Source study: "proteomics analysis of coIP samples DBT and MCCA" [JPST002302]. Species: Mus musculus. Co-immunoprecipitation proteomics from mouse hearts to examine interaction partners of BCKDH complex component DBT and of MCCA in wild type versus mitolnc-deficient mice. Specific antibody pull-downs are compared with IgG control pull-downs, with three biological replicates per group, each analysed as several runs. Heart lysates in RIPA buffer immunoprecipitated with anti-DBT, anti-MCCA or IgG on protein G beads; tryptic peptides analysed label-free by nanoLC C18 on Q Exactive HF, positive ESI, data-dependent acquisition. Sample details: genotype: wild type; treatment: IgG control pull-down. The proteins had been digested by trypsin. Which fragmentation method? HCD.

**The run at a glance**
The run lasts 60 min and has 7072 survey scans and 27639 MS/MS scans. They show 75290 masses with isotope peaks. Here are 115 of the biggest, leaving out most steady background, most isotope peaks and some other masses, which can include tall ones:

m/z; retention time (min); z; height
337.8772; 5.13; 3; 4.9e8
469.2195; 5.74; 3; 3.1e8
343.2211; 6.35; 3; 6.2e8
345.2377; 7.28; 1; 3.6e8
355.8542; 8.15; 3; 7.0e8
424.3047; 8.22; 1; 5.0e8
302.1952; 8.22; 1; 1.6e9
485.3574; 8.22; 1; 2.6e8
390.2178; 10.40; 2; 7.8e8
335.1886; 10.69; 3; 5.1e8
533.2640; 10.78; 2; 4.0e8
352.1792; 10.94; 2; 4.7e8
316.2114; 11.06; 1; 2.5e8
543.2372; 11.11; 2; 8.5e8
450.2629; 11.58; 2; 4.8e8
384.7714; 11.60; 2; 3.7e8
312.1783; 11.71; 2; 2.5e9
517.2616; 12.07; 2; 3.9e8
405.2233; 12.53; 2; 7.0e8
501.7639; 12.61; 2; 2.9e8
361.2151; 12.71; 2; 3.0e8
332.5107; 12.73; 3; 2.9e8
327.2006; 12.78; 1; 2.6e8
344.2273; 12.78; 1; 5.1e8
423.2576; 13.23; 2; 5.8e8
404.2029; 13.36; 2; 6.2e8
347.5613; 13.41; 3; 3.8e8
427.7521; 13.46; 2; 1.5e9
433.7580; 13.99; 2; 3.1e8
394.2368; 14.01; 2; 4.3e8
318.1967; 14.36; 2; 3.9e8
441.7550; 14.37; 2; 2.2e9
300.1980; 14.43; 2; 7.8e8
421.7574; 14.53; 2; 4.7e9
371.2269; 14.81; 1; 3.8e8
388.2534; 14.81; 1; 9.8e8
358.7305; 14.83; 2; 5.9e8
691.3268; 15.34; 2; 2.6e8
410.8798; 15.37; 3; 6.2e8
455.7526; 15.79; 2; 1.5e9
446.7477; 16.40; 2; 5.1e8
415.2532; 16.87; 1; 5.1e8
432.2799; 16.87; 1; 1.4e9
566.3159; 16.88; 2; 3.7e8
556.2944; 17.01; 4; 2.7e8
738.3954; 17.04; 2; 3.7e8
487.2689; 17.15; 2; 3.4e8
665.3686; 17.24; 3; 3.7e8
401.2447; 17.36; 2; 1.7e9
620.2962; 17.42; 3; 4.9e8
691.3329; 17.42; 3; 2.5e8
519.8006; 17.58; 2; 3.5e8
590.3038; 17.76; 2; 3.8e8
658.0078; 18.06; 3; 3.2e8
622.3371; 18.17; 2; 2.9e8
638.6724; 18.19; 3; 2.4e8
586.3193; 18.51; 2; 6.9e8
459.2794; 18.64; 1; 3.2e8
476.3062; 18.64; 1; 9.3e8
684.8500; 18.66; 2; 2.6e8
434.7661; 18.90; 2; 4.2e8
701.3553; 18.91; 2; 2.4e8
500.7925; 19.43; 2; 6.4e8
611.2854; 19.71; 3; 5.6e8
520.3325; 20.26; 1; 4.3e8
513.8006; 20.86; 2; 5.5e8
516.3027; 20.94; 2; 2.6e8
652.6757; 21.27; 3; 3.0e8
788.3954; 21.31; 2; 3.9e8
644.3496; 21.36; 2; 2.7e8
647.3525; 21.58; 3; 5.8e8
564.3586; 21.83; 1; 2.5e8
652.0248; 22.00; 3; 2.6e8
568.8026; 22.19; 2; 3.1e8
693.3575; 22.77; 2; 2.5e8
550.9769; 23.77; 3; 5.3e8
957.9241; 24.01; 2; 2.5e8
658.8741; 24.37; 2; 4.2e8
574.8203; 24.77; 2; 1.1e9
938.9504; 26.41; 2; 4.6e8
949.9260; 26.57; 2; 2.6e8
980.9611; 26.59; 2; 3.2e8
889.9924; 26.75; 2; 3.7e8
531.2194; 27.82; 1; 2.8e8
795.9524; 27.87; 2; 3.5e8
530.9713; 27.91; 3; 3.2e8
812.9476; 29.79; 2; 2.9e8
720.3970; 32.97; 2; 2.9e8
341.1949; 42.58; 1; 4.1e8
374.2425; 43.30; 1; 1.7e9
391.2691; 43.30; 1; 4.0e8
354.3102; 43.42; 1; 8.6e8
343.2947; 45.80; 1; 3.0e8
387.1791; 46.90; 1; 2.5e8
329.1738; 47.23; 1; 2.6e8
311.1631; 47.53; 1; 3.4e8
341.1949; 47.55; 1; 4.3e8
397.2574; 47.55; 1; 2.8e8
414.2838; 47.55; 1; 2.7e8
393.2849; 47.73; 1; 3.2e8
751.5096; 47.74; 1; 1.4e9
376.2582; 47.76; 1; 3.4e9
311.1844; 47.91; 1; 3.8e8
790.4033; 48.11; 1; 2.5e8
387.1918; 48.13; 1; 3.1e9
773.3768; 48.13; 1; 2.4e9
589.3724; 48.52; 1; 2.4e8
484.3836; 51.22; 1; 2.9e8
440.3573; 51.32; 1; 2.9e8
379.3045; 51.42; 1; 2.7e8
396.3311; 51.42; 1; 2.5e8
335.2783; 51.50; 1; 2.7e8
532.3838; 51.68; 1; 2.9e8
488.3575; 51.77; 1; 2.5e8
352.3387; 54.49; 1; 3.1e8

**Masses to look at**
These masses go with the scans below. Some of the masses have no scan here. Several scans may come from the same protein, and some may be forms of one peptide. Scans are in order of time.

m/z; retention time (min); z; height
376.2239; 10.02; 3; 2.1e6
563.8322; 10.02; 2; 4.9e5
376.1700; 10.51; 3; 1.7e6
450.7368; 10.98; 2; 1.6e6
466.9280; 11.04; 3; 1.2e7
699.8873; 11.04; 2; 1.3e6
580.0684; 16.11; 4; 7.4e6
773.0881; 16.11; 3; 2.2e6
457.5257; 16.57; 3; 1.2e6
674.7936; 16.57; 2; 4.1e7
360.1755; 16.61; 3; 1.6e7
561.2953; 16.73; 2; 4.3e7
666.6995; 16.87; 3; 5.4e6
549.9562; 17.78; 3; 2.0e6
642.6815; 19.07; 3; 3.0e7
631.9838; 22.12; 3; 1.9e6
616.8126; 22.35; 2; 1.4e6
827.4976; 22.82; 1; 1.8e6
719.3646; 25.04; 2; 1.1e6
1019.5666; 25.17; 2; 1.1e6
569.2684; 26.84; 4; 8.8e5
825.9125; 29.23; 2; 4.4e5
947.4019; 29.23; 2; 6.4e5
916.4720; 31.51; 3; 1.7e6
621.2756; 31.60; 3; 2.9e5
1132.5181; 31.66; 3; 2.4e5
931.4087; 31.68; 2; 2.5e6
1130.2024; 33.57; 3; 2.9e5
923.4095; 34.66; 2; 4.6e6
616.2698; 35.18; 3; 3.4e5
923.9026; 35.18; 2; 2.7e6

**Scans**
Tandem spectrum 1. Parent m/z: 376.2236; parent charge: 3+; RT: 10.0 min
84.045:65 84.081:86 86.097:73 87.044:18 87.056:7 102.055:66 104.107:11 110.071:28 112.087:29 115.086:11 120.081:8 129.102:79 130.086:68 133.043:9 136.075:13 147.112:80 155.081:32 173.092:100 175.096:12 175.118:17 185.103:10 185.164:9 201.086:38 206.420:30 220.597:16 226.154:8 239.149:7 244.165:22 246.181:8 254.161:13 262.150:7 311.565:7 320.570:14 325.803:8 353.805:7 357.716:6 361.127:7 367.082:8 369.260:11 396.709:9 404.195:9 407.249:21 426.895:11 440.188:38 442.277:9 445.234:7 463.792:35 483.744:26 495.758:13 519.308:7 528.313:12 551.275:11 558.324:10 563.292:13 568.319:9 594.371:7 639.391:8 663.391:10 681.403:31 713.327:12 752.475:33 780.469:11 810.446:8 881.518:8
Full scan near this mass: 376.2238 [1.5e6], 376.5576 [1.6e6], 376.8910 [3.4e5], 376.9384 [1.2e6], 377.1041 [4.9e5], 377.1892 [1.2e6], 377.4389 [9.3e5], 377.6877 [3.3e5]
Proposed sequence: AELVRPGASVK [99%]
What each peak is: 147.112 is y(1); 246.181 is y(2); 558.324 is y(6); 357.716 is y(7)^2; 407.249 is y(8)^2; 463.792 is y(9)^2; 528.313 is y(10)^2; 201.086 is b(2); 129.102 is y(1)-H2O; 130.086 is y(1)-NH3; 519.308 is y(10)-H2O^2; 173.092 is a(2); 369.260 is internal-LVR; 84.045 is imm E-H2O; 84.081 is imm K-NH3; 86.097 is imm L/I; 102.055 is imm E; 112.087 is imm R-NH3

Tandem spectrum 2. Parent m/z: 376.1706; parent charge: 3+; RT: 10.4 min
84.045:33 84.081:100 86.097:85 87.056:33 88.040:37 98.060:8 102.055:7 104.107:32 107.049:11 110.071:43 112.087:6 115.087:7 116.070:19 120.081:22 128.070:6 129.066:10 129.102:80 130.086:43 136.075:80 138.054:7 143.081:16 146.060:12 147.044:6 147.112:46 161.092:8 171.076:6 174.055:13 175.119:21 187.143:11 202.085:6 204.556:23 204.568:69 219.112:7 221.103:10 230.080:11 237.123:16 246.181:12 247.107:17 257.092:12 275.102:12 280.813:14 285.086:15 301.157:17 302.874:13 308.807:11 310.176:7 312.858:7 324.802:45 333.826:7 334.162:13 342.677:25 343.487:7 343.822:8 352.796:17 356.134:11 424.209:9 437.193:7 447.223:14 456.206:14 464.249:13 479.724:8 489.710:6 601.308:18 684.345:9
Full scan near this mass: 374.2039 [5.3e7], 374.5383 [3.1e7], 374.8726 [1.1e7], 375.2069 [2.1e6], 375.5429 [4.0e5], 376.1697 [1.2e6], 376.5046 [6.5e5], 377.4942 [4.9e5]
Proposed sequence: NTYM[Oxidation]HW[Dioxidation]VK [90%]
What each peak is: 147.112 is y(1); 246.181 is y(2); 464.249 is y(3); 601.308 is y(4); 301.157 is y(4)^2; 456.206 is y(6)^2; 129.102 is y(1)-H2O; 130.086 is y(1)-NH3; 447.223 is y(3)-NH3; 684.345 is y(5)-CH4SO; 424.209 is y(6)-CH4SO^2; 87.056 is a(1); 84.081 is imm K-NH3; 110.071 is imm H; 136.075 is imm Y

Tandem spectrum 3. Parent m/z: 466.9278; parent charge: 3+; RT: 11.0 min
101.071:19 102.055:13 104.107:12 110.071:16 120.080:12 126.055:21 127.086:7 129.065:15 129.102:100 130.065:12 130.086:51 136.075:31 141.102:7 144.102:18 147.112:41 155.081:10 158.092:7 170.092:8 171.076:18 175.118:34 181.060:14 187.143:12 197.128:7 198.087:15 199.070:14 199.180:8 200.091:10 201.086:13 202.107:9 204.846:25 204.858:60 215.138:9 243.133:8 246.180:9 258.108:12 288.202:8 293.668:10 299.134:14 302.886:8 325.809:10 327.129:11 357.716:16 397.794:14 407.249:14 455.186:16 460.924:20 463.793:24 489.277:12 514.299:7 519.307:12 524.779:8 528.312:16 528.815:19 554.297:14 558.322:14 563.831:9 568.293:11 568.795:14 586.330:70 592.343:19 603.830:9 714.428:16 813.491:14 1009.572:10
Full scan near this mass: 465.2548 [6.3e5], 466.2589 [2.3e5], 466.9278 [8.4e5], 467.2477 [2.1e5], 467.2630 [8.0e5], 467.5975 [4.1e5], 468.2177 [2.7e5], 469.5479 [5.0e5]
Compared with scan 1, the neutral mass is about 272.11 Da heavier. The peaks in common include scan 1's y(1), y(2), y(6), y(7)^2, y(8)^2, y(9)^2 and y(10)^2.
Proposed sequence: QSGAELVRPGASVK [99%]
What each peak is: 147.112 is y(1); 246.180 is y(2); 558.322 is y(6); 714.428 is y(7); 357.716 is y(7)^2; 813.491 is y(8); 407.249 is y(8)^2; 463.793 is y(9)^2; 528.312 is y(10)^2; 563.831 is y(11)^2; 592.343 is y(12)^2; 129.102 is y(1)-H2O; 130.086 is y(1)-NH3; 519.307 is y(10)-H2O^2; 198.087 is b(2)-H2O; 199.070 is b(2)-NH3; 327.129 is b(4)-NH3; 455.186 is b(5)-H2O; 524.779 is b(11)-H2O^2; 568.293 is b(12)-H2O^2; 101.071 is a(1); 460.924 is precursor-H2O^3; 258.108 is internal-GAE; 102.055 is imm E; 528.815 is y(10)^2 13C; 568.795 is b(12)-H2O^2 13C

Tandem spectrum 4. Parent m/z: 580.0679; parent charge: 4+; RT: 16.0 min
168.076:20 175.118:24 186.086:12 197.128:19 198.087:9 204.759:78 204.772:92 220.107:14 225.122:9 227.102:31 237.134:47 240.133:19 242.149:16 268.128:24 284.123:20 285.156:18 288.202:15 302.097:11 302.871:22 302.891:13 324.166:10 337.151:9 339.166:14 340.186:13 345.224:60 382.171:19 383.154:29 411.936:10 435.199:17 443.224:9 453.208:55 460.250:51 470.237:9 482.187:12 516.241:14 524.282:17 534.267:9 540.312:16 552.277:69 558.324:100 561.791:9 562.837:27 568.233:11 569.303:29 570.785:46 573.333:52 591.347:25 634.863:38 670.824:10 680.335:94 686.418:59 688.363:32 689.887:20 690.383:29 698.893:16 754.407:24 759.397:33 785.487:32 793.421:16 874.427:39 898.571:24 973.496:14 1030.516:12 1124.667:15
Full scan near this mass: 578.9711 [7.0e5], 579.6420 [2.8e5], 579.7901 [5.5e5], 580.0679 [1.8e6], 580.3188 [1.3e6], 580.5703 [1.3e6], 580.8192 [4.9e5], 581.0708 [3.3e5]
Proposed sequence: VHSQVQLQESGPELVKPGASVK [90%]
What each peak is: 558.324 is y(6); 686.418 is y(7); 785.487 is y(8); 898.571 is y(9); 1124.667 is y(11); 562.837 is y(11)^2; 591.347 is y(12)^2; 634.863 is y(13)^2; 237.134 is b(2); 324.166 is b(3); 540.312 is y(6)-H2O; 690.383 is y(14)-H2O^2; 754.407 is y(15)-H2O^2; 435.199 is b(4)-NH3; 534.267 is b(5)-NH3; 284.123 is internal-GPE; 340.186 is internal-PEL; 443.224 is internal-SQVQ

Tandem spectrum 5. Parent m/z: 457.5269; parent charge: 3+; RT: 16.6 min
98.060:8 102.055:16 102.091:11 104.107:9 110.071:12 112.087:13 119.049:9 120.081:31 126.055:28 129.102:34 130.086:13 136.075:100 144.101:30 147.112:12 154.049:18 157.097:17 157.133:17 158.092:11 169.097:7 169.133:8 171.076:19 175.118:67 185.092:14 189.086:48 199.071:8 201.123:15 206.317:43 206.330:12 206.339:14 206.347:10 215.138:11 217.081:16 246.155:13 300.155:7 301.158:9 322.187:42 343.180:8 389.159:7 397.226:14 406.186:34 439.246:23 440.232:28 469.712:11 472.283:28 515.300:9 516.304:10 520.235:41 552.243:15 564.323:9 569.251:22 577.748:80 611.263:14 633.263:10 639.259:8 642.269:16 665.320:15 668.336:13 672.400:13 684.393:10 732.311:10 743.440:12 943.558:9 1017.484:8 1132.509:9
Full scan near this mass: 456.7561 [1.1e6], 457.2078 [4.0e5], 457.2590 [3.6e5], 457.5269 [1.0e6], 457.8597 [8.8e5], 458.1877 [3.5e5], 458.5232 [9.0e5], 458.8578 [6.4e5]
Proposed sequence: SEDTALYYC[Carbamidomethyl]AR, carrying a sodium ion in place of a proton (+21.982 Da) at an undetermined site [45%]; alternatively SEDTAIYYC[Carbamidomethyl]AR with a sodium ion in place of a proton (+21.982 Da) (unlocalised) [45%]
What each peak is for the leading candidate: 175.118 is y(1); 246.155 is y(2); 406.186 is y(3); 569.251 is y(4); 732.311 is y(5); 1017.484 is y(8); 577.748 is y(9)^2; 642.269 is y(10)^2; 217.081 is b(2); 639.259 is b(6); 158.092 is y(1)-NH3; 389.159 is y(3)-NH3; 633.263 is y(10)-H2O^2; 199.071 is b(2)-H2O; 189.086 is a(2); 611.263 is a(6); 102.055 is imm E; 112.087 is imm R-NH3; 136.075 is imm Y

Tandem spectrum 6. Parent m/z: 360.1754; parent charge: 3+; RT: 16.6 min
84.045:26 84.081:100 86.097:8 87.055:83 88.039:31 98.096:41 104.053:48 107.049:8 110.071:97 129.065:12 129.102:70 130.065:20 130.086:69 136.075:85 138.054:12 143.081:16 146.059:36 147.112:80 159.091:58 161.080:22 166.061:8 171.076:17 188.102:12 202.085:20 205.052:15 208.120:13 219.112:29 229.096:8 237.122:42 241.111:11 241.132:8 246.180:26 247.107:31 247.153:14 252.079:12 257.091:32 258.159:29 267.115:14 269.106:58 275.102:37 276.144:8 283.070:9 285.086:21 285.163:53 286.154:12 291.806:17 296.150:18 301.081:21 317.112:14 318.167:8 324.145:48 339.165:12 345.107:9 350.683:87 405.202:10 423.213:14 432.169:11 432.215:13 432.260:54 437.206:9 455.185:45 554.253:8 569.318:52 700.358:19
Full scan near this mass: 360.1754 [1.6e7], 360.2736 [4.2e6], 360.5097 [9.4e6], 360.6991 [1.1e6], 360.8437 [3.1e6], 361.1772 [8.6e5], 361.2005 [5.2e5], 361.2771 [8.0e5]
Against scan 2, this peptide measures about 47.99 Da lighter. Shared peaks include that scan's y(1) and y(2). Shifted by that mass, divided by the ion's charge: scan 2's y(6)^2 to 432.215.
Proposed sequence: NTYMHWVK [99%]
What each peak is: 147.112 is y(1); 246.180 is y(2); 432.260 is y(3); 569.318 is y(4); 285.163 is y(4)^2; 700.358 is y(5); 350.683 is y(5)^2; 432.215 is y(6)^2; 129.102 is y(1)-H2O; 130.086 is y(1)-NH3; 208.120 is y(3)-NH3^2; 87.055 is a(1); 188.102 is a(2); 241.111 is internal-MH-CO; 258.159 is internal-WV-CO; 269.106 is internal-MH; 286.154 is internal-WV; 296.150 is internal-HW-CO; 324.145 is internal-HW; 423.213 is internal-HWV; 432.169 is internal-YMH; 455.185 is internal-MHW; 554.253 is internal-MHWV; 84.081 is imm K-NH3; 104.053 is imm M; 110.071 is imm H; 136.075 is imm Y; 159.091 is imm W

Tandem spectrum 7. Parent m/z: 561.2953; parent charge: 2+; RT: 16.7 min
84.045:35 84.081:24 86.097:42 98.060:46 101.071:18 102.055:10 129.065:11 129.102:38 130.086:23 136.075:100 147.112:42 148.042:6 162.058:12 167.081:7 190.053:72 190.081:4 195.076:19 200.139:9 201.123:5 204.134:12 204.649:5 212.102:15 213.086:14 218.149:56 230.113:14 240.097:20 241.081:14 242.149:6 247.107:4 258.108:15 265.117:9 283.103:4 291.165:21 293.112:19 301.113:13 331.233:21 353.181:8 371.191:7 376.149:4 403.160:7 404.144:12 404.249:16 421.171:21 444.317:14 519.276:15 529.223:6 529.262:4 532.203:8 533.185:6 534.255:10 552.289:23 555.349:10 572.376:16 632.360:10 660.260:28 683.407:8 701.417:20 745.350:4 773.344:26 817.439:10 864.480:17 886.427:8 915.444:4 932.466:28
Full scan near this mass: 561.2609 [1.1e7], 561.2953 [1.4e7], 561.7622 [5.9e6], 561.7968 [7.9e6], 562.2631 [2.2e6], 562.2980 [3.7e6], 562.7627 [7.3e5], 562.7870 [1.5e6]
Proposed sequence: QEYEQLIAK [99%]
What each peak is: 147.112 is y(1); 218.149 is y(2); 331.233 is y(3); 444.317 is y(4); 572.376 is y(5); 701.417 is y(6); 864.480 is y(7); 258.108 is b(2); 421.171 is b(3); 129.102 is y(1)-H2O; 130.086 is y(1)-NH3; 200.139 is y(2)-H2O; 201.123 is y(2)-NH3; 555.349 is y(5)-NH3; 683.407 is y(6)-H2O; 240.097 is b(2)-H2O; 241.081 is b(2)-NH3; 403.160 is b(3)-H2O; 404.144 is b(3)-NH3; 532.203 is b(4)-H2O; 533.185 is b(4)-NH3; 660.260 is b(5)-H2O; 773.344 is b(6)-H2O; 886.427 is b(7)-H2O; 101.071 is a(1); 230.113 is a(2); 552.289 is precursor-H2O^2; 242.149 is internal-QL; 265.117 is internal-EY-CO; 293.112 is internal-EY; 353.181 is internal-EQL-H2O; 371.191 is internal-EQL; 534.255 is internal-YEQL; 84.045 is imm E-H2O; 84.081 is imm K-NH3; 86.097 is imm L/I; 102.055 is imm E; 136.075 is imm Y

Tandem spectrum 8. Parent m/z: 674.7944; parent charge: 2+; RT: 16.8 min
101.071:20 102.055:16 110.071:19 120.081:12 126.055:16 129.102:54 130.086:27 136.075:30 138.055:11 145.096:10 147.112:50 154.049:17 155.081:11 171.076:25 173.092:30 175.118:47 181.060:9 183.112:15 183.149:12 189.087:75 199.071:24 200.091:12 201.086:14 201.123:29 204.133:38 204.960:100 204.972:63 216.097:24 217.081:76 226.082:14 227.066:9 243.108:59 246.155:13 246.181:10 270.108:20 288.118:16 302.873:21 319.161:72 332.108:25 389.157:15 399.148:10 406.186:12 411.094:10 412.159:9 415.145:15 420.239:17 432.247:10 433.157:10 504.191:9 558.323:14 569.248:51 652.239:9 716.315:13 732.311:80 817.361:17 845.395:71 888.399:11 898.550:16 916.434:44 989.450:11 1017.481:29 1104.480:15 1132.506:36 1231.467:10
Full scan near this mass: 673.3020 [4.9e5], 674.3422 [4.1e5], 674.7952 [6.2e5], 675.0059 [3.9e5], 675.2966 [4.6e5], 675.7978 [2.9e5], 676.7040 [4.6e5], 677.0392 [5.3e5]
Proposed sequence: SEDTALYYC[Carbamidomethyl]AR [50%]; alternatively SEDTAIYYC[Carbamidomethyl]AR [50%]
What each peak is for the leading candidate: 175.118 is y(1); 246.155 is y(2); 406.186 is y(3); 569.248 is y(4); 732.311 is y(5); 845.395 is y(6); 916.434 is y(7); 1017.481 is y(8); 1132.506 is y(9); 217.081 is b(2); 332.108 is b(3); 433.157 is b(4); 504.191 is b(5); 389.157 is y(3)-NH3; 199.071 is b(2)-H2O; 415.145 is b(4)-H2O; 189.087 is a(2); 270.108 is internal-DTA-H2O; 288.118 is internal-DTA; 102.055 is imm E; 136.075 is imm Y

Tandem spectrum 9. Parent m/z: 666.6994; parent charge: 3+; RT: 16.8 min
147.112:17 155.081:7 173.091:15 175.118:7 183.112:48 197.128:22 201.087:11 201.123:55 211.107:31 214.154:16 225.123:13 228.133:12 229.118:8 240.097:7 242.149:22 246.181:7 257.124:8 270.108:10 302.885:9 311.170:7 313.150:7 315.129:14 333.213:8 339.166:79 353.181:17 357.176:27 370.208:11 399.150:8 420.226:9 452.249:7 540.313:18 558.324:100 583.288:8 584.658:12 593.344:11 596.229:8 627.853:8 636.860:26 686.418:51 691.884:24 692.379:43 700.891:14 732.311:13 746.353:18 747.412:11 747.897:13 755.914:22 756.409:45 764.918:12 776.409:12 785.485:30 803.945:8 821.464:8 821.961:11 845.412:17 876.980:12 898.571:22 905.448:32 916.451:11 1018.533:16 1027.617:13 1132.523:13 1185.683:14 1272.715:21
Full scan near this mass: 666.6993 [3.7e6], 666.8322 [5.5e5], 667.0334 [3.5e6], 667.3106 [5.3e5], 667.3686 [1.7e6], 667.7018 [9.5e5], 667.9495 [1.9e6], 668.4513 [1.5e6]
Proposed sequence: EVQLQQSGTELVKPGASVK [75%]
What each peak is: 147.112 is y(1); 246.181 is y(2); 333.213 is y(3); 558.324 is y(6); 686.418 is y(7); 785.485 is y(8); 898.571 is y(9); 1027.617 is y(10); 1185.683 is y(12); 593.344 is y(12)^2; 1272.715 is y(13); 636.860 is y(13)^2; 700.891 is y(14)^2; 764.918 is y(15)^2; 821.464 is y(16)^2; 229.118 is b(2); 357.176 is b(3); 540.313 is y(6)-H2O; 627.853 is y(13)-H2O^2; 691.884 is y(14)-H2O^2; 692.379 is y(14)-NH3^2; 755.914 is y(15)-H2O^2; 756.409 is y(15)-NH3^2; 876.980 is y(17)-NH3^2; 211.107 is b(2)-H2O; 339.166 is b(3)-H2O; 452.249 is b(4)-H2O; 201.123 is a(2); 155.081 is internal-PG; 214.154 is internal-QL-CO; 228.133 is internal-VQ; 242.149 is internal-QL; 257.124 is internal-QQ; 313.150 is internal-PGAS; 370.208 is internal-QLQ; 821.961 is y(16)^2 13C

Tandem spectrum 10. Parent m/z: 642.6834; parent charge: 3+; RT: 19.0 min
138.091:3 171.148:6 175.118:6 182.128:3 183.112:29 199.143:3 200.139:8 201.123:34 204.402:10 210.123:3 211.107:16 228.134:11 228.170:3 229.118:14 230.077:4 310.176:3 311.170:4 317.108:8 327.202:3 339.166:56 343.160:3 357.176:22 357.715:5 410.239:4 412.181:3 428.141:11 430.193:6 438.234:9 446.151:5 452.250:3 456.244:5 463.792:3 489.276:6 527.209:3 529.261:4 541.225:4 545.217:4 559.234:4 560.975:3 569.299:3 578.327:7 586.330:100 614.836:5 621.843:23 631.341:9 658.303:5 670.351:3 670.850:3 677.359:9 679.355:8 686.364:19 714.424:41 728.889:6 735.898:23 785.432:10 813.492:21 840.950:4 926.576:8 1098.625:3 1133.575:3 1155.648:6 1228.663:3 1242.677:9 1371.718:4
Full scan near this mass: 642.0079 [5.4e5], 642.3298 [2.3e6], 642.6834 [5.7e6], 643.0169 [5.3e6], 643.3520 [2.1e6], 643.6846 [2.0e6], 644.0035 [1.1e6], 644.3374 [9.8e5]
Proposed sequence: LNDLVEALQQAKEDLAR [75%]
What each peak is: 175.118 is y(1); 586.330 is y(10)^2; 1242.677 is y(11); 621.843 is y(11)^2; 1371.718 is y(12); 686.364 is y(12)^2; 735.898 is y(13)^2; 228.134 is b(2); 343.160 is b(3); 456.244 is b(4); 840.950 is b(15)^2; 677.359 is y(12)-H2O^2; 210.123 is b(2)-H2O; 211.107 is b(2)-NH3; 438.234 is b(4)-H2O; 200.139 is a(2)

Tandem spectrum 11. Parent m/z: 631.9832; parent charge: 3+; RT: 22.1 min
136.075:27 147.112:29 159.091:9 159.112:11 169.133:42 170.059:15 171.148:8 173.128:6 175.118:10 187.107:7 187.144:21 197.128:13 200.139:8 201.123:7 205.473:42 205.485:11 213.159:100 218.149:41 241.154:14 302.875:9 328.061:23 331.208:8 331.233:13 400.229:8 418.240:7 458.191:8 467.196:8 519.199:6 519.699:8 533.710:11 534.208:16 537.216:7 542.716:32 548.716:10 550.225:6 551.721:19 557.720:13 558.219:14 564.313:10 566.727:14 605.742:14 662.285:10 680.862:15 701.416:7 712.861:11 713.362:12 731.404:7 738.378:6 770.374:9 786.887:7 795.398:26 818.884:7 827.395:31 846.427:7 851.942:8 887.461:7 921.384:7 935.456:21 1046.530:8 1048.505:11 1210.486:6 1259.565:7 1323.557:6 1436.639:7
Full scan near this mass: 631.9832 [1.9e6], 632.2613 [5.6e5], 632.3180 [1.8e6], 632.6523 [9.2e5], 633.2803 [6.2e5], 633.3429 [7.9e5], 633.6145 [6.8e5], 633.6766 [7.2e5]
Against scan 7, the neutral mass is about 772.35 Da heavier. The peaks in common include that scan's y(1), y(2), y(3) and y(6).
Proposed sequence: [Delta:H(2)C(2)]-TLNDM[Oxidation]RQEYEQLIAK [80%]
What each peak is: 147.112 is y(1); 218.149 is y(2); 331.233 is y(3); 701.416 is y(6); 712.861 is y(11)^2; 770.374 is y(12)^2; 827.395 is y(13)^2; 241.154 is b(2); 200.139 is y(2)-H2O; 201.123 is y(2)-NH3; 680.862 is y(11)-CH4SO^2; 738.378 is y(12)-CH4SO^2; 795.398 is y(13)-CH4SO^2; 818.884 is y(13)-NH3^2; 213.159 is a(2); 136.075 is imm Y; 713.362 is y(11)^2 13C

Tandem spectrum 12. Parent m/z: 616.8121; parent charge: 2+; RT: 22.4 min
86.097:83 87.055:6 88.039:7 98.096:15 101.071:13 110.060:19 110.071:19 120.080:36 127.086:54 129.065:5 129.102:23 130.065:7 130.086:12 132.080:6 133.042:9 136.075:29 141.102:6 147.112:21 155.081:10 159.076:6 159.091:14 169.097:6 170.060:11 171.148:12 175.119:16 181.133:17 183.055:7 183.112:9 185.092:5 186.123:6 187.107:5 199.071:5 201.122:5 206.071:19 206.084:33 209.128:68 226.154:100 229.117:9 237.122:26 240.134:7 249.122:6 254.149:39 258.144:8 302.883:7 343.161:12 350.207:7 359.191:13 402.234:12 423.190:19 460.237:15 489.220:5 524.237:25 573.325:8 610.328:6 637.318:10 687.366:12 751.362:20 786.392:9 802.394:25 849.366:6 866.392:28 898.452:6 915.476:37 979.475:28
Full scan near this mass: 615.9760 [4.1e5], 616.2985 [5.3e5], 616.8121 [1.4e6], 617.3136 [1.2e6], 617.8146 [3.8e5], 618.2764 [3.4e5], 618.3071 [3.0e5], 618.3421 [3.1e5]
Proposed sequence: [Delta:H(2)C(2)]-QVLDNLTM[Oxidation]EK [80%]
What each peak is: 147.112 is y(1); 423.190 is y(3); 524.237 is y(4); 637.318 is y(5); 751.362 is y(6); 866.392 is y(7); 979.475 is y(8); 155.081 is b(1); 254.149 is b(2); 129.102 is y(1)-H2O; 130.086 is y(1)-NH3; 258.144 is y(2)-H2O; 359.191 is y(3)-CH4SO; 460.237 is y(4)-CH4SO; 573.325 is y(5)-CH4SO; 687.366 is y(6)-CH4SO; 802.394 is y(7)-CH4SO; 849.366 is y(7)-NH3; 915.476 is y(8)-CH4SO; 237.122 is b(2)-NH3; 350.207 is b(3)-NH3; 127.086 is a(1); 226.154 is a(2); 201.122 is internal-LD-CO; 229.117 is internal-LD; 343.161 is internal-LDN; 86.097 is imm L/I; 87.055 is imm N; 88.039 is imm D; 101.071 is imm Q

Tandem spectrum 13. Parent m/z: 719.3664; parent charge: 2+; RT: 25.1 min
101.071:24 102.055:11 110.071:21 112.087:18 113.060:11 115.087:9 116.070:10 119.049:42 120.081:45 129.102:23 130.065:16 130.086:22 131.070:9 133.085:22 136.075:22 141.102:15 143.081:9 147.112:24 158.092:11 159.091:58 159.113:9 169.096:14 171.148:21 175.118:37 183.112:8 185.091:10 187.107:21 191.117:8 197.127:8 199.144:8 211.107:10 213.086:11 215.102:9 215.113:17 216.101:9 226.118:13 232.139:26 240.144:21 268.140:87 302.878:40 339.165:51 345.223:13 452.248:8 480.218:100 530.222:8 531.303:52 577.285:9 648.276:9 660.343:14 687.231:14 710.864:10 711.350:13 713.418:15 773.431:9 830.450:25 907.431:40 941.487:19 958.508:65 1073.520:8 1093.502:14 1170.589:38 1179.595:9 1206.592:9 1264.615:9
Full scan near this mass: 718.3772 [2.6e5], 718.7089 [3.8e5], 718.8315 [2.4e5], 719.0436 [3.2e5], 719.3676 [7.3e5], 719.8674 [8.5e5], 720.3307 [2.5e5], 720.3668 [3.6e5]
Proposed sequence: [Gln->pyro-Glu]-QRPDQGLEWIGR [99%]
What each peak is: 175.118 is y(1); 232.139 is y(2); 345.223 is y(3); 531.303 is y(4); 660.343 is y(5); 773.431 is y(6); 830.450 is y(7); 958.508 is y(8); 1170.589 is y(10); 268.140 is b(2); 480.218 is b(4); 907.431 is b(8); 1093.502 is b(9); 1206.592 is b(10); 158.092 is y(1)-NH3; 215.113 is y(2)-NH3; 941.487 is y(8)-NH3; 577.285 is y(10)-NH3^2; 648.276 is b(6)-NH3; 240.144 is a(2); 185.091 is internal-PD-CO; 213.086 is internal-PD; 101.071 is imm Q; 102.055 is imm E; 112.087 is imm R-NH3; 159.091 is imm W

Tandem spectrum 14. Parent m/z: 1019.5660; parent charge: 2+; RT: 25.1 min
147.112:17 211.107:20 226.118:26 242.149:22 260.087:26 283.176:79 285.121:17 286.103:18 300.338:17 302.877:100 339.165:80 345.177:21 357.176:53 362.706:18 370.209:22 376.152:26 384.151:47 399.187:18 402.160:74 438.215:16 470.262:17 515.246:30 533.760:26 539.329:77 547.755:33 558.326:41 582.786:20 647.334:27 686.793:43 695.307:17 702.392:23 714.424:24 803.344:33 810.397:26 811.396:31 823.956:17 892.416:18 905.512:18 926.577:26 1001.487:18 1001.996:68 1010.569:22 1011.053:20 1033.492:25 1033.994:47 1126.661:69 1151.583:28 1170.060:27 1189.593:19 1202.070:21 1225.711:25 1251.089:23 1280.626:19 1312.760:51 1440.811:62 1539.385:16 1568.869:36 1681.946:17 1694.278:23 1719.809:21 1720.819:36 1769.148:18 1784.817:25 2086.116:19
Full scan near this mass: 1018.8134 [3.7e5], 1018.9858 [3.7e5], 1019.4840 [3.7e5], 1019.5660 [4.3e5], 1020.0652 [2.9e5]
Proposed sequence: EVQLQQSVAELVRPGASVK [99%]
What each peak is: 147.112 is y(1); 558.326 is y(6); 714.424 is y(7); 926.577 is y(9); 1126.661 is y(11); 1225.711 is y(12); 1312.760 is y(13); 1440.811 is y(14); 1568.869 is y(15); 1681.946 is y(16); 905.512 is y(17)^2; 357.176 is b(3); 470.262 is b(4); 211.107 is b(2)-H2O; 339.165 is b(3)-H2O; 1010.569 is precursor-H2O^2; 1011.053 is precursor-NH3^2; 226.118 is internal-PGA; 370.209 is internal-QLQ

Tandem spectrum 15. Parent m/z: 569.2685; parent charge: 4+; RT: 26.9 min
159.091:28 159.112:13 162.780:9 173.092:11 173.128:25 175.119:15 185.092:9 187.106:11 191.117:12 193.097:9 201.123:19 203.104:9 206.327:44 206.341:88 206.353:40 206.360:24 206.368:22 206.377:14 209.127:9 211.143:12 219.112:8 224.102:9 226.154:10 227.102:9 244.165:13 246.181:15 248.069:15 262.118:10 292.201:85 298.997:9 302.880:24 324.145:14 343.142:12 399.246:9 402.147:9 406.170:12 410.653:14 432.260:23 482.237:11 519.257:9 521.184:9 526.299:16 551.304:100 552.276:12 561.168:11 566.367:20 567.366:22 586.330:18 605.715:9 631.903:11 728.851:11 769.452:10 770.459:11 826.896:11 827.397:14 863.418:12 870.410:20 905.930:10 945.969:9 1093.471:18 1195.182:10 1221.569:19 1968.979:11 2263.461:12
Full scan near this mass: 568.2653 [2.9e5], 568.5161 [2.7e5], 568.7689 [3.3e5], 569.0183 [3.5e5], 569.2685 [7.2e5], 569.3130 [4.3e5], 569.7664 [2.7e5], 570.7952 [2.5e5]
Proposed sequence: LSC[Carbamidomethyl]TASGFNIKDDYMHWVK as its M+2 isotope [99%]
What each peak is: 246.181 is y(2); 432.260 is y(3); 863.418 is y(6); 1093.471 is y(8); 1221.569 is y(9); 826.896 is y(13)^2; 870.410 is y(14)^2; 905.930 is y(15)^2; 201.123 is b(2); 551.304 is y(4)-H2O; 343.142 is b(3)-H2O; 173.128 is a(2); 159.091 is imm W; 827.397 is y(13)^2 13C

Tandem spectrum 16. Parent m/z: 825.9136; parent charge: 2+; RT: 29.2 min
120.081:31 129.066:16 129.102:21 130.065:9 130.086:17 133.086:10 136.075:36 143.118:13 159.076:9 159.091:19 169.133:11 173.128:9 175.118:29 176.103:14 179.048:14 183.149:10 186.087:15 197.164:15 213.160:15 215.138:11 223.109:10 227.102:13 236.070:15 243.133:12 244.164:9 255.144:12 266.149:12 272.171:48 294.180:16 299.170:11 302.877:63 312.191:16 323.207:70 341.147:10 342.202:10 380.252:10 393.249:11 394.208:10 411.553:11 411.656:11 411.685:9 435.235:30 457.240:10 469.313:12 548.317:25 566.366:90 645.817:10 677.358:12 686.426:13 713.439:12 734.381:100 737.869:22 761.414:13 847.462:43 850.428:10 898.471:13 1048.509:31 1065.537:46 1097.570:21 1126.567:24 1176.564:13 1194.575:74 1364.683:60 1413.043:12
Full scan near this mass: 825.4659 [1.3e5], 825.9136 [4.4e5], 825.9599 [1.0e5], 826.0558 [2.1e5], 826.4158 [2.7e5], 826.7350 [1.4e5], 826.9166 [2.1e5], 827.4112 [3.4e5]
Proposed sequence: TGQGLEW[Dioxidation]IGEIYPR [90%]
What each peak is: 175.118 is y(1); 272.171 is y(2); 435.235 is y(3); 548.317 is y(4); 677.358 is y(5); 734.381 is y(6); 847.462 is y(7); 1065.537 is y(8); 1194.575 is y(9); 1364.683 is y(11); 159.076 is b(2); 457.240 is b(5); 255.144 is y(2)-NH3; 1048.509 is y(8)-NH3; 1176.564 is y(9)-H2O; 645.817 is y(10)-NH3^2; 737.869 is y(12)-H2O^2; 186.087 is internal-GQ; 215.138 is internal-LE-CO; 243.133 is internal-LE; 299.170 is internal-QGL; 136.075 is imm Y; 159.091 is imm W

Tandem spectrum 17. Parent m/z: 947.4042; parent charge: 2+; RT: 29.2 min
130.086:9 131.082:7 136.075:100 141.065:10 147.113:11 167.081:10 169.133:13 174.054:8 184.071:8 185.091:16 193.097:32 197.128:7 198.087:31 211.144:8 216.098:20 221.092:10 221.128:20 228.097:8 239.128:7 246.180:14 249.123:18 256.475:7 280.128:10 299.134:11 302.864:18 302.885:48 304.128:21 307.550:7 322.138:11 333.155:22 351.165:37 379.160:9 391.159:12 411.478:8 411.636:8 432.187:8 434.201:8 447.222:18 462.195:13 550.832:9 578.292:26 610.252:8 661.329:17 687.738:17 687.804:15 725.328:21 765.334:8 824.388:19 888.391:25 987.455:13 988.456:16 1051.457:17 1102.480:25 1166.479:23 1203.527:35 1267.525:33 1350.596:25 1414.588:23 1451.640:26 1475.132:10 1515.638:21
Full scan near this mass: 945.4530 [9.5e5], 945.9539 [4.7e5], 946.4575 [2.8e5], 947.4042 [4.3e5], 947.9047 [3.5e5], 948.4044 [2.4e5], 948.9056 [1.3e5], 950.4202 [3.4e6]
Proposed sequence: ASGYTFTDYYM[Oxidation]NW[Dioxidation]VK [90%]
What each peak is: 147.113 is y(1); 246.180 is y(2); 578.292 is y(4); 725.328 is y(5); 888.391 is y(6); 1051.457 is y(7); 1166.479 is y(8); 1267.525 is y(9); 1414.588 is y(10); 1515.638 is y(11); 216.098 is b(3); 379.160 is b(4); 130.086 is y(1)-NH3; 447.222 is y(3)-NH3; 661.329 is y(5)-CH4SO; 824.388 is y(6)-CH4SO; 987.455 is y(7)-CH4SO; 1102.480 is y(8)-CH4SO; 1203.527 is y(9)-CH4SO; 1350.596 is y(10)-CH4SO; 1451.640 is y(11)-CH4SO; 141.065 is b(2)-H2O; 198.087 is b(3)-H2O; 462.195 is b(5)-H2O; 131.082 is a(2); 351.165 is a(4); 193.097 is internal-GY-CO; 221.092 is internal-GY; 221.128 is internal-TF-CO; 249.123 is internal-TF; 304.128 is internal-GYT-H2O; 322.138 is internal-GYT; 432.187 is internal-NW[Dioxidation]V; 136.075 is imm Y; 988.456 is y(7)-CH4SO 13C

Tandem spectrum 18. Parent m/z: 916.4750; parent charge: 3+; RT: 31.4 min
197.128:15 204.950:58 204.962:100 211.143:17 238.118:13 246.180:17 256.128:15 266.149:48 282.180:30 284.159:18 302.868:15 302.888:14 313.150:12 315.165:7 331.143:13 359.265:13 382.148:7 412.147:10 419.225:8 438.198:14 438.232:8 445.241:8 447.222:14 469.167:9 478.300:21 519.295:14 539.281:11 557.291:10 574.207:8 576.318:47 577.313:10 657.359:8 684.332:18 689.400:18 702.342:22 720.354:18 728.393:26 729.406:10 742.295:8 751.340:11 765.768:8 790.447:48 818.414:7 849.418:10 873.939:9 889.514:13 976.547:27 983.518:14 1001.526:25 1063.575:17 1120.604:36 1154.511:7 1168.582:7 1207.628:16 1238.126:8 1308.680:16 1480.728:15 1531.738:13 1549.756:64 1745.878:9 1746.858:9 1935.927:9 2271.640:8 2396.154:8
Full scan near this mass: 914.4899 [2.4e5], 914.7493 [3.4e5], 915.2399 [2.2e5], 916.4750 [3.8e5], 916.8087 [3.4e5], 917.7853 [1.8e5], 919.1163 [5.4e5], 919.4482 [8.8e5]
Proposed sequence: none found

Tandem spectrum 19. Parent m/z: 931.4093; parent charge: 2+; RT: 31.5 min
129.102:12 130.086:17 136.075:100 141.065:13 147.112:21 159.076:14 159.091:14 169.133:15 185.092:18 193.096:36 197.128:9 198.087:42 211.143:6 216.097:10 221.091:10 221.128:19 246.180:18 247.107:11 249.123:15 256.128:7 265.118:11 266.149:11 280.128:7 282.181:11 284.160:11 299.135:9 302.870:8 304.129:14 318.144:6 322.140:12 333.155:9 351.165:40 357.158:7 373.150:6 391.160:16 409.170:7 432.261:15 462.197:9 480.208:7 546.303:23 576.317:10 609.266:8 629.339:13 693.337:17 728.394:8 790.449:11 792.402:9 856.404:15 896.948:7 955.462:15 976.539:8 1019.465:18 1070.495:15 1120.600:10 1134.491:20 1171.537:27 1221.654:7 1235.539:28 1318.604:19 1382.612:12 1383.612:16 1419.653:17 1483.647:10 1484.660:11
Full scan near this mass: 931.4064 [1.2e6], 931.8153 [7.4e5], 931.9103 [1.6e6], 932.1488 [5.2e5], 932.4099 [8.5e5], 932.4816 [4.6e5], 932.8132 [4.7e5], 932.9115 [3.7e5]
Relative to scan 17, the neutral mass is about 31.99 Da lighter. The peaks in common include scan 17's b(3), y(1) and y(2). Moved by the same mass: that scan's y(4) to 546.303, y(5) to 693.337, y(6) to 856.404, y(7) to 1019.465, y(8) to 1134.491.
Proposed sequence: ASGYTFTDYYM[Oxidation]NWVK [99%]
What each peak is: 147.112 is y(1); 246.180 is y(2); 432.261 is y(3); 546.303 is y(4); 693.337 is y(5); 856.404 is y(6); 1019.465 is y(7); 1134.491 is y(8); 1235.539 is y(9); 1382.612 is y(10); 1483.647 is y(11); 159.076 is b(2); 216.097 is b(3); 480.208 is b(5); 129.102 is y(1)-H2O; 130.086 is y(1)-NH3; 629.339 is y(5)-CH4SO; 792.402 is y(6)-CH4SO; 955.462 is y(7)-CH4SO; 1070.495 is y(8)-CH4SO; 1171.537 is y(9)-CH4SO; 1318.604 is y(10)-CH4SO; 1419.653 is y(11)-CH4SO; 141.065 is b(2)-H2O; 198.087 is b(3)-H2O; 462.197 is b(5)-H2O; 609.266 is b(6)-H2O; 193.096 is internal-GY-CO; 221.091 is internal-GY; 221.128 is internal-TF-CO; 247.107 is internal-YT-H2O; 249.123 is internal-TF; 265.118 is internal-YT; 304.129 is internal-GYT-H2O; 322.140 is internal-GYT; 409.170 is internal-SGYT; 136.075 is imm Y; 159.091 is imm W; 1383.612 is y(10) 13C; 1484.660 is y(11) 13C

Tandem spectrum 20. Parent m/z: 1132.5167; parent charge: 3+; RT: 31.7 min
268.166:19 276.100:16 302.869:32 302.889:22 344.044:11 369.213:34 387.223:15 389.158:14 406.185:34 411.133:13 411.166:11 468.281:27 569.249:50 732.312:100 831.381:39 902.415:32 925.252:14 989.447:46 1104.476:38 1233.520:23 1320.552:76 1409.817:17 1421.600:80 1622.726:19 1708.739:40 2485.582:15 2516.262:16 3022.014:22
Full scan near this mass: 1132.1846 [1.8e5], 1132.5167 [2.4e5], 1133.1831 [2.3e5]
Proposed sequence: ATLTVDTSSSTAYM[Oxidation]QLSSLTSEDSAVYYC[Carbamidomethyl]AR as its M+1 isotope [90%]
What each peak is: 406.185 is y(3); 569.249 is y(4); 732.312 is y(5); 831.381 is y(6); 902.415 is y(7); 989.447 is y(8); 1104.476 is y(9); 1233.520 is y(10); 1320.552 is y(11); 1421.600 is y(12); 1708.739 is y(15); 387.223 is b(4); 389.158 is y(3)-NH3; 268.166 is b(3)-H2O; 369.213 is b(4)-H2O; 468.281 is b(5)-H2O; 276.100 is internal-M[Oxidation]Q

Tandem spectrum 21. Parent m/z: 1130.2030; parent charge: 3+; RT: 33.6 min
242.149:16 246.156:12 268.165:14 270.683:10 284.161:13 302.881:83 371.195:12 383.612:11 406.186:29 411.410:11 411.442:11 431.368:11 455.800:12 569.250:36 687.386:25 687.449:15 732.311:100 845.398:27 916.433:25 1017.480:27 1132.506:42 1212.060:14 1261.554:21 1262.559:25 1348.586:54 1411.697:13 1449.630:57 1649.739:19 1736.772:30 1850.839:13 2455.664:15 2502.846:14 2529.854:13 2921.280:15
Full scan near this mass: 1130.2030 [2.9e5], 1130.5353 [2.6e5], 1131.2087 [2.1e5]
Proposed sequence: ATITADTSSNTAYLQLSSLTSEDTAIYYC[Carbamidomethyl]AR as its M+1 isotope [85%]
What each peak is: 246.156 is y(2); 406.186 is y(3); 569.250 is y(4); 732.311 is y(5); 845.398 is y(6); 916.433 is y(7); 1017.480 is y(8); 1132.506 is y(9); 1261.554 is y(10); 1348.586 is y(11); 1449.630 is y(12); 1649.739 is y(14); 1736.772 is y(15); 268.165 is b(3)-H2O; 242.149 is internal-LQ; 1262.559 is y(10) 13C

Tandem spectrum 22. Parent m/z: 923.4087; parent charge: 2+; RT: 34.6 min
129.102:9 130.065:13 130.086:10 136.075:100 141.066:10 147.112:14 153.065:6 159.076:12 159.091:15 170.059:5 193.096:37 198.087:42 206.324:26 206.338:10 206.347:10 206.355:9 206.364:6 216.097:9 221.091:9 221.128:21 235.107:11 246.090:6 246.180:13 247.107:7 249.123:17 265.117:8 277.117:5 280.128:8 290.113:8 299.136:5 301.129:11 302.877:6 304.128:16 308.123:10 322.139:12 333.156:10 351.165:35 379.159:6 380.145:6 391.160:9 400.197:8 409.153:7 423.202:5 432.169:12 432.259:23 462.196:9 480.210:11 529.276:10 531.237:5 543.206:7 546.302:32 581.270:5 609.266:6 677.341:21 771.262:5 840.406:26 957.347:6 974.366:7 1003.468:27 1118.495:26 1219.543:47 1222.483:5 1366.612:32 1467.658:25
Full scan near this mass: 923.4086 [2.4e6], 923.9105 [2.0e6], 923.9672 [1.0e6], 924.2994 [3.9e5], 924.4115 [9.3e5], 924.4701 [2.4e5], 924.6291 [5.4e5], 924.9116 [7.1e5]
Against scan 19, the neutral mass is about 16.00 Da lighter. Recurring here: scan 19's b(2), b(3), b(5), y(1), y(2), y(3) and y(4). Moved by the same mass: that scan's y(5) to 677.341, y(6) to 840.406, y(7) to 1003.468, y(8) to 1118.495, y(9) to 1219.543.
Proposed sequence: ASGYTFTDYYMNWVK [99%]
What each peak is: 147.112 is y(1); 246.180 is y(2); 432.259 is y(3); 546.302 is y(4); 677.341 is y(5); 840.406 is y(6); 1003.468 is y(7); 1118.495 is y(8); 1219.543 is y(9); 1366.612 is y(10); 1467.658 is y(11); 159.076 is b(2); 216.097 is b(3); 379.159 is b(4); 480.210 is b(5); 129.102 is y(1)-H2O; 130.086 is y(1)-NH3; 529.276 is y(4)-NH3; 141.066 is b(2)-H2O; 198.087 is b(3)-H2O; 462.196 is b(5)-H2O; 609.266 is b(6)-H2O; 351.165 is a(4); 193.096 is internal-GY-CO; 221.091 is internal-GY; 221.128 is internal-TF-CO; 246.090 is internal-MN; 247.107 is internal-YT-H2O; 249.123 is internal-TF; 265.117 is internal-YT; 290.113 is internal-SGY-H2O; 301.129 is internal-NW; 304.128 is internal-GYT-H2O; 308.123 is internal-SGY; 322.139 is internal-GYT; 380.145 is internal-TDY; 400.197 is internal-NWV; 409.153 is internal-YMN; 432.169 is internal-MNW; 531.237 is internal-MNWV; 543.206 is internal-TDYY; 136.075 is imm Y; 159.091 is imm W

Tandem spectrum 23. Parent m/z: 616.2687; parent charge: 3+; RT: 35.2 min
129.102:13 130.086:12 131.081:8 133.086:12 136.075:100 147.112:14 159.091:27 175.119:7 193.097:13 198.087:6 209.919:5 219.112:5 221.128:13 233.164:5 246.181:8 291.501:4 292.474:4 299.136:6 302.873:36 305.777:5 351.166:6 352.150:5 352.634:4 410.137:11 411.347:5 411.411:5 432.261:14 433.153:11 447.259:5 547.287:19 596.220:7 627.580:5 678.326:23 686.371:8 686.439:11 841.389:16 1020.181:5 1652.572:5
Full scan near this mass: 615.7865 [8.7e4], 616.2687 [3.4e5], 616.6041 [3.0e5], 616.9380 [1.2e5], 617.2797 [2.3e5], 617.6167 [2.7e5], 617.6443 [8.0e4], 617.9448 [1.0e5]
Relative to scan 22, this peptide measures about 0.98 Da heavier. The peaks in common include scan 22's y(1), y(2) and y(3). Moved by the same mass: that scan's y(4) to 547.287, y(5) to 678.326, y(6) to 841.389.
Proposed sequence: ASGYTFTDYYMN[Deamidated]WVK [90%]
What each peak is: 147.112 is y(1); 246.181 is y(2); 432.261 is y(3); 547.287 is y(4); 678.326 is y(5); 841.389 is y(6); 129.102 is y(1)-H2O; 130.086 is y(1)-NH3; 198.087 is b(3)-H2O; 131.081 is a(2); 410.137 is internal-YMN[Deamidated]; 433.153 is internal-MN[Deamidated]W; 596.220 is internal-YMN[Deamidated]W; 136.075 is imm Y; 159.091 is imm W

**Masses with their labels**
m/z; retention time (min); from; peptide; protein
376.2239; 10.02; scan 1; AELVRPGASVK; Igh
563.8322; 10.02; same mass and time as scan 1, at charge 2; AELVRPGASVK; Igh
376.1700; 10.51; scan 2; NTYM[Oxidation]HW[Dioxidation]VK; a variant or close relative of Igh
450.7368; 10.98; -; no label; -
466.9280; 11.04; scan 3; QSGAELVRPGASVK; Igh
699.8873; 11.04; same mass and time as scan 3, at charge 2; QSGAELVRPGASVK; Igh
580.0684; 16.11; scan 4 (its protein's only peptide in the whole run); VHSQVQLQESGPELVKPGASVK; Antigen, B-cell receptor (A0N274) (rests on one peptide)
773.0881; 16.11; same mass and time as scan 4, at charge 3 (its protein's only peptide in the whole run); VHSQVQLQESGPELVKPGASVK; Antigen, B-cell receptor (A0N274) (rests on one peptide)
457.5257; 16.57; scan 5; SEDTALYYC[Carbamidomethyl]AR and a sodium ion in place of a proton (+21.982 Da), position not fixed by the fragments (I or L uncertain); Igh
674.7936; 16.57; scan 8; SEDTALYYC[Carbamidomethyl]AR (I or L uncertain); Igh
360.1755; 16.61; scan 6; NTYMHWVK; a variant or close relative of Igh
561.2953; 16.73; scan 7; QEYEQLIAK; KRT9 of Homo sapiens (or a close relative), a contaminant
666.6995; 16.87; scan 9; EVQLQQSGTELVKPGASVK (uncertain); -
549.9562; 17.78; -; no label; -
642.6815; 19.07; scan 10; LNDLVEALQQAKEDLAR (uncertain); -
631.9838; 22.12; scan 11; [Delta:H(2)C(2)]-TLNDM[Oxidation]RQEYEQLIAK (uncertain); KRT9 of Homo sapiens (or a close relative), a contaminant, if the peptide is right
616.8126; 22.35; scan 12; [Delta:H(2)C(2)]-QVLDNLTM[Oxidation]EK (uncertain); KRT9 of Homo sapiens (or a close relative), a contaminant, if the peptide is right
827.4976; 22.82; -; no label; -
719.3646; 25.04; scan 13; [Gln->pyro-Glu]-QRPDQGLEWIGR; a variant or close relative of Igh
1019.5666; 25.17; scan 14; EVQLQQSVAELVRPGASVK; a variant or close relative of Igh
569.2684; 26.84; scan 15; LSC[Carbamidomethyl]TASGFNIKDDYMHWVK as its M+2 isotope; a variant or close relative of Igh
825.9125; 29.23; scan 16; TGQGLEW[Dioxidation]IGEIYPR; Immmunoglobulin heavy chain variable region (U5JE79)
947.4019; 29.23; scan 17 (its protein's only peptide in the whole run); ASGYTFTDYYM[Oxidation]NW[Dioxidation]VK; Ig heavy chain V region AC38 205.12 (P06330) (rests on one peptide)
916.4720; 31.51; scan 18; no label; -
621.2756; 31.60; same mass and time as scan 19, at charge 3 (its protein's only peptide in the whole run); ASGYTFTDYYM[Oxidation]NWVK; Ig heavy chain V region AC38 205.12 (P06330) (rests on one peptide)
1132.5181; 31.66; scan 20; ATLTVDTSSSTAYM[Oxidation]QLSSLTSEDSAVYYC[Carbamidomethyl]AR as its M+1 isotope; -
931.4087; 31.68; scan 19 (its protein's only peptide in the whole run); ASGYTFTDYYM[Oxidation]NWVK; Ig heavy chain V region AC38 205.12 (P06330) (rests on one peptide)
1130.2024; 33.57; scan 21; ATITADTSSNTAYLQLSSLTSEDTAIYYC[Carbamidomethyl]AR as its M+1 isotope; Igh
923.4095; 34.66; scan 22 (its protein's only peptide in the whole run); ASGYTFTDYYMNWVK; Ig heavy chain V region AC38 205.12 (P06330) (rests on one peptide)
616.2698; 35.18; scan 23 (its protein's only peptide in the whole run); ASGYTFTDYYMN[Deamidated]WVK; Ig heavy chain V region AC38 205.12 (P06330) (rests on one peptide)
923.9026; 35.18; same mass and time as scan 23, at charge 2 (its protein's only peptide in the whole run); ASGYTFTDYYMN[Deamidated]WVK; Ig heavy chain V region AC38 205.12 (P06330) (rests on one peptide)

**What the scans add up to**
- Scans 1, 2, 3, 5, 6, 8, 13, 14, 15 and 21: 8 peptides of Igh protein (Igh, Q505N9) or of its close relatives.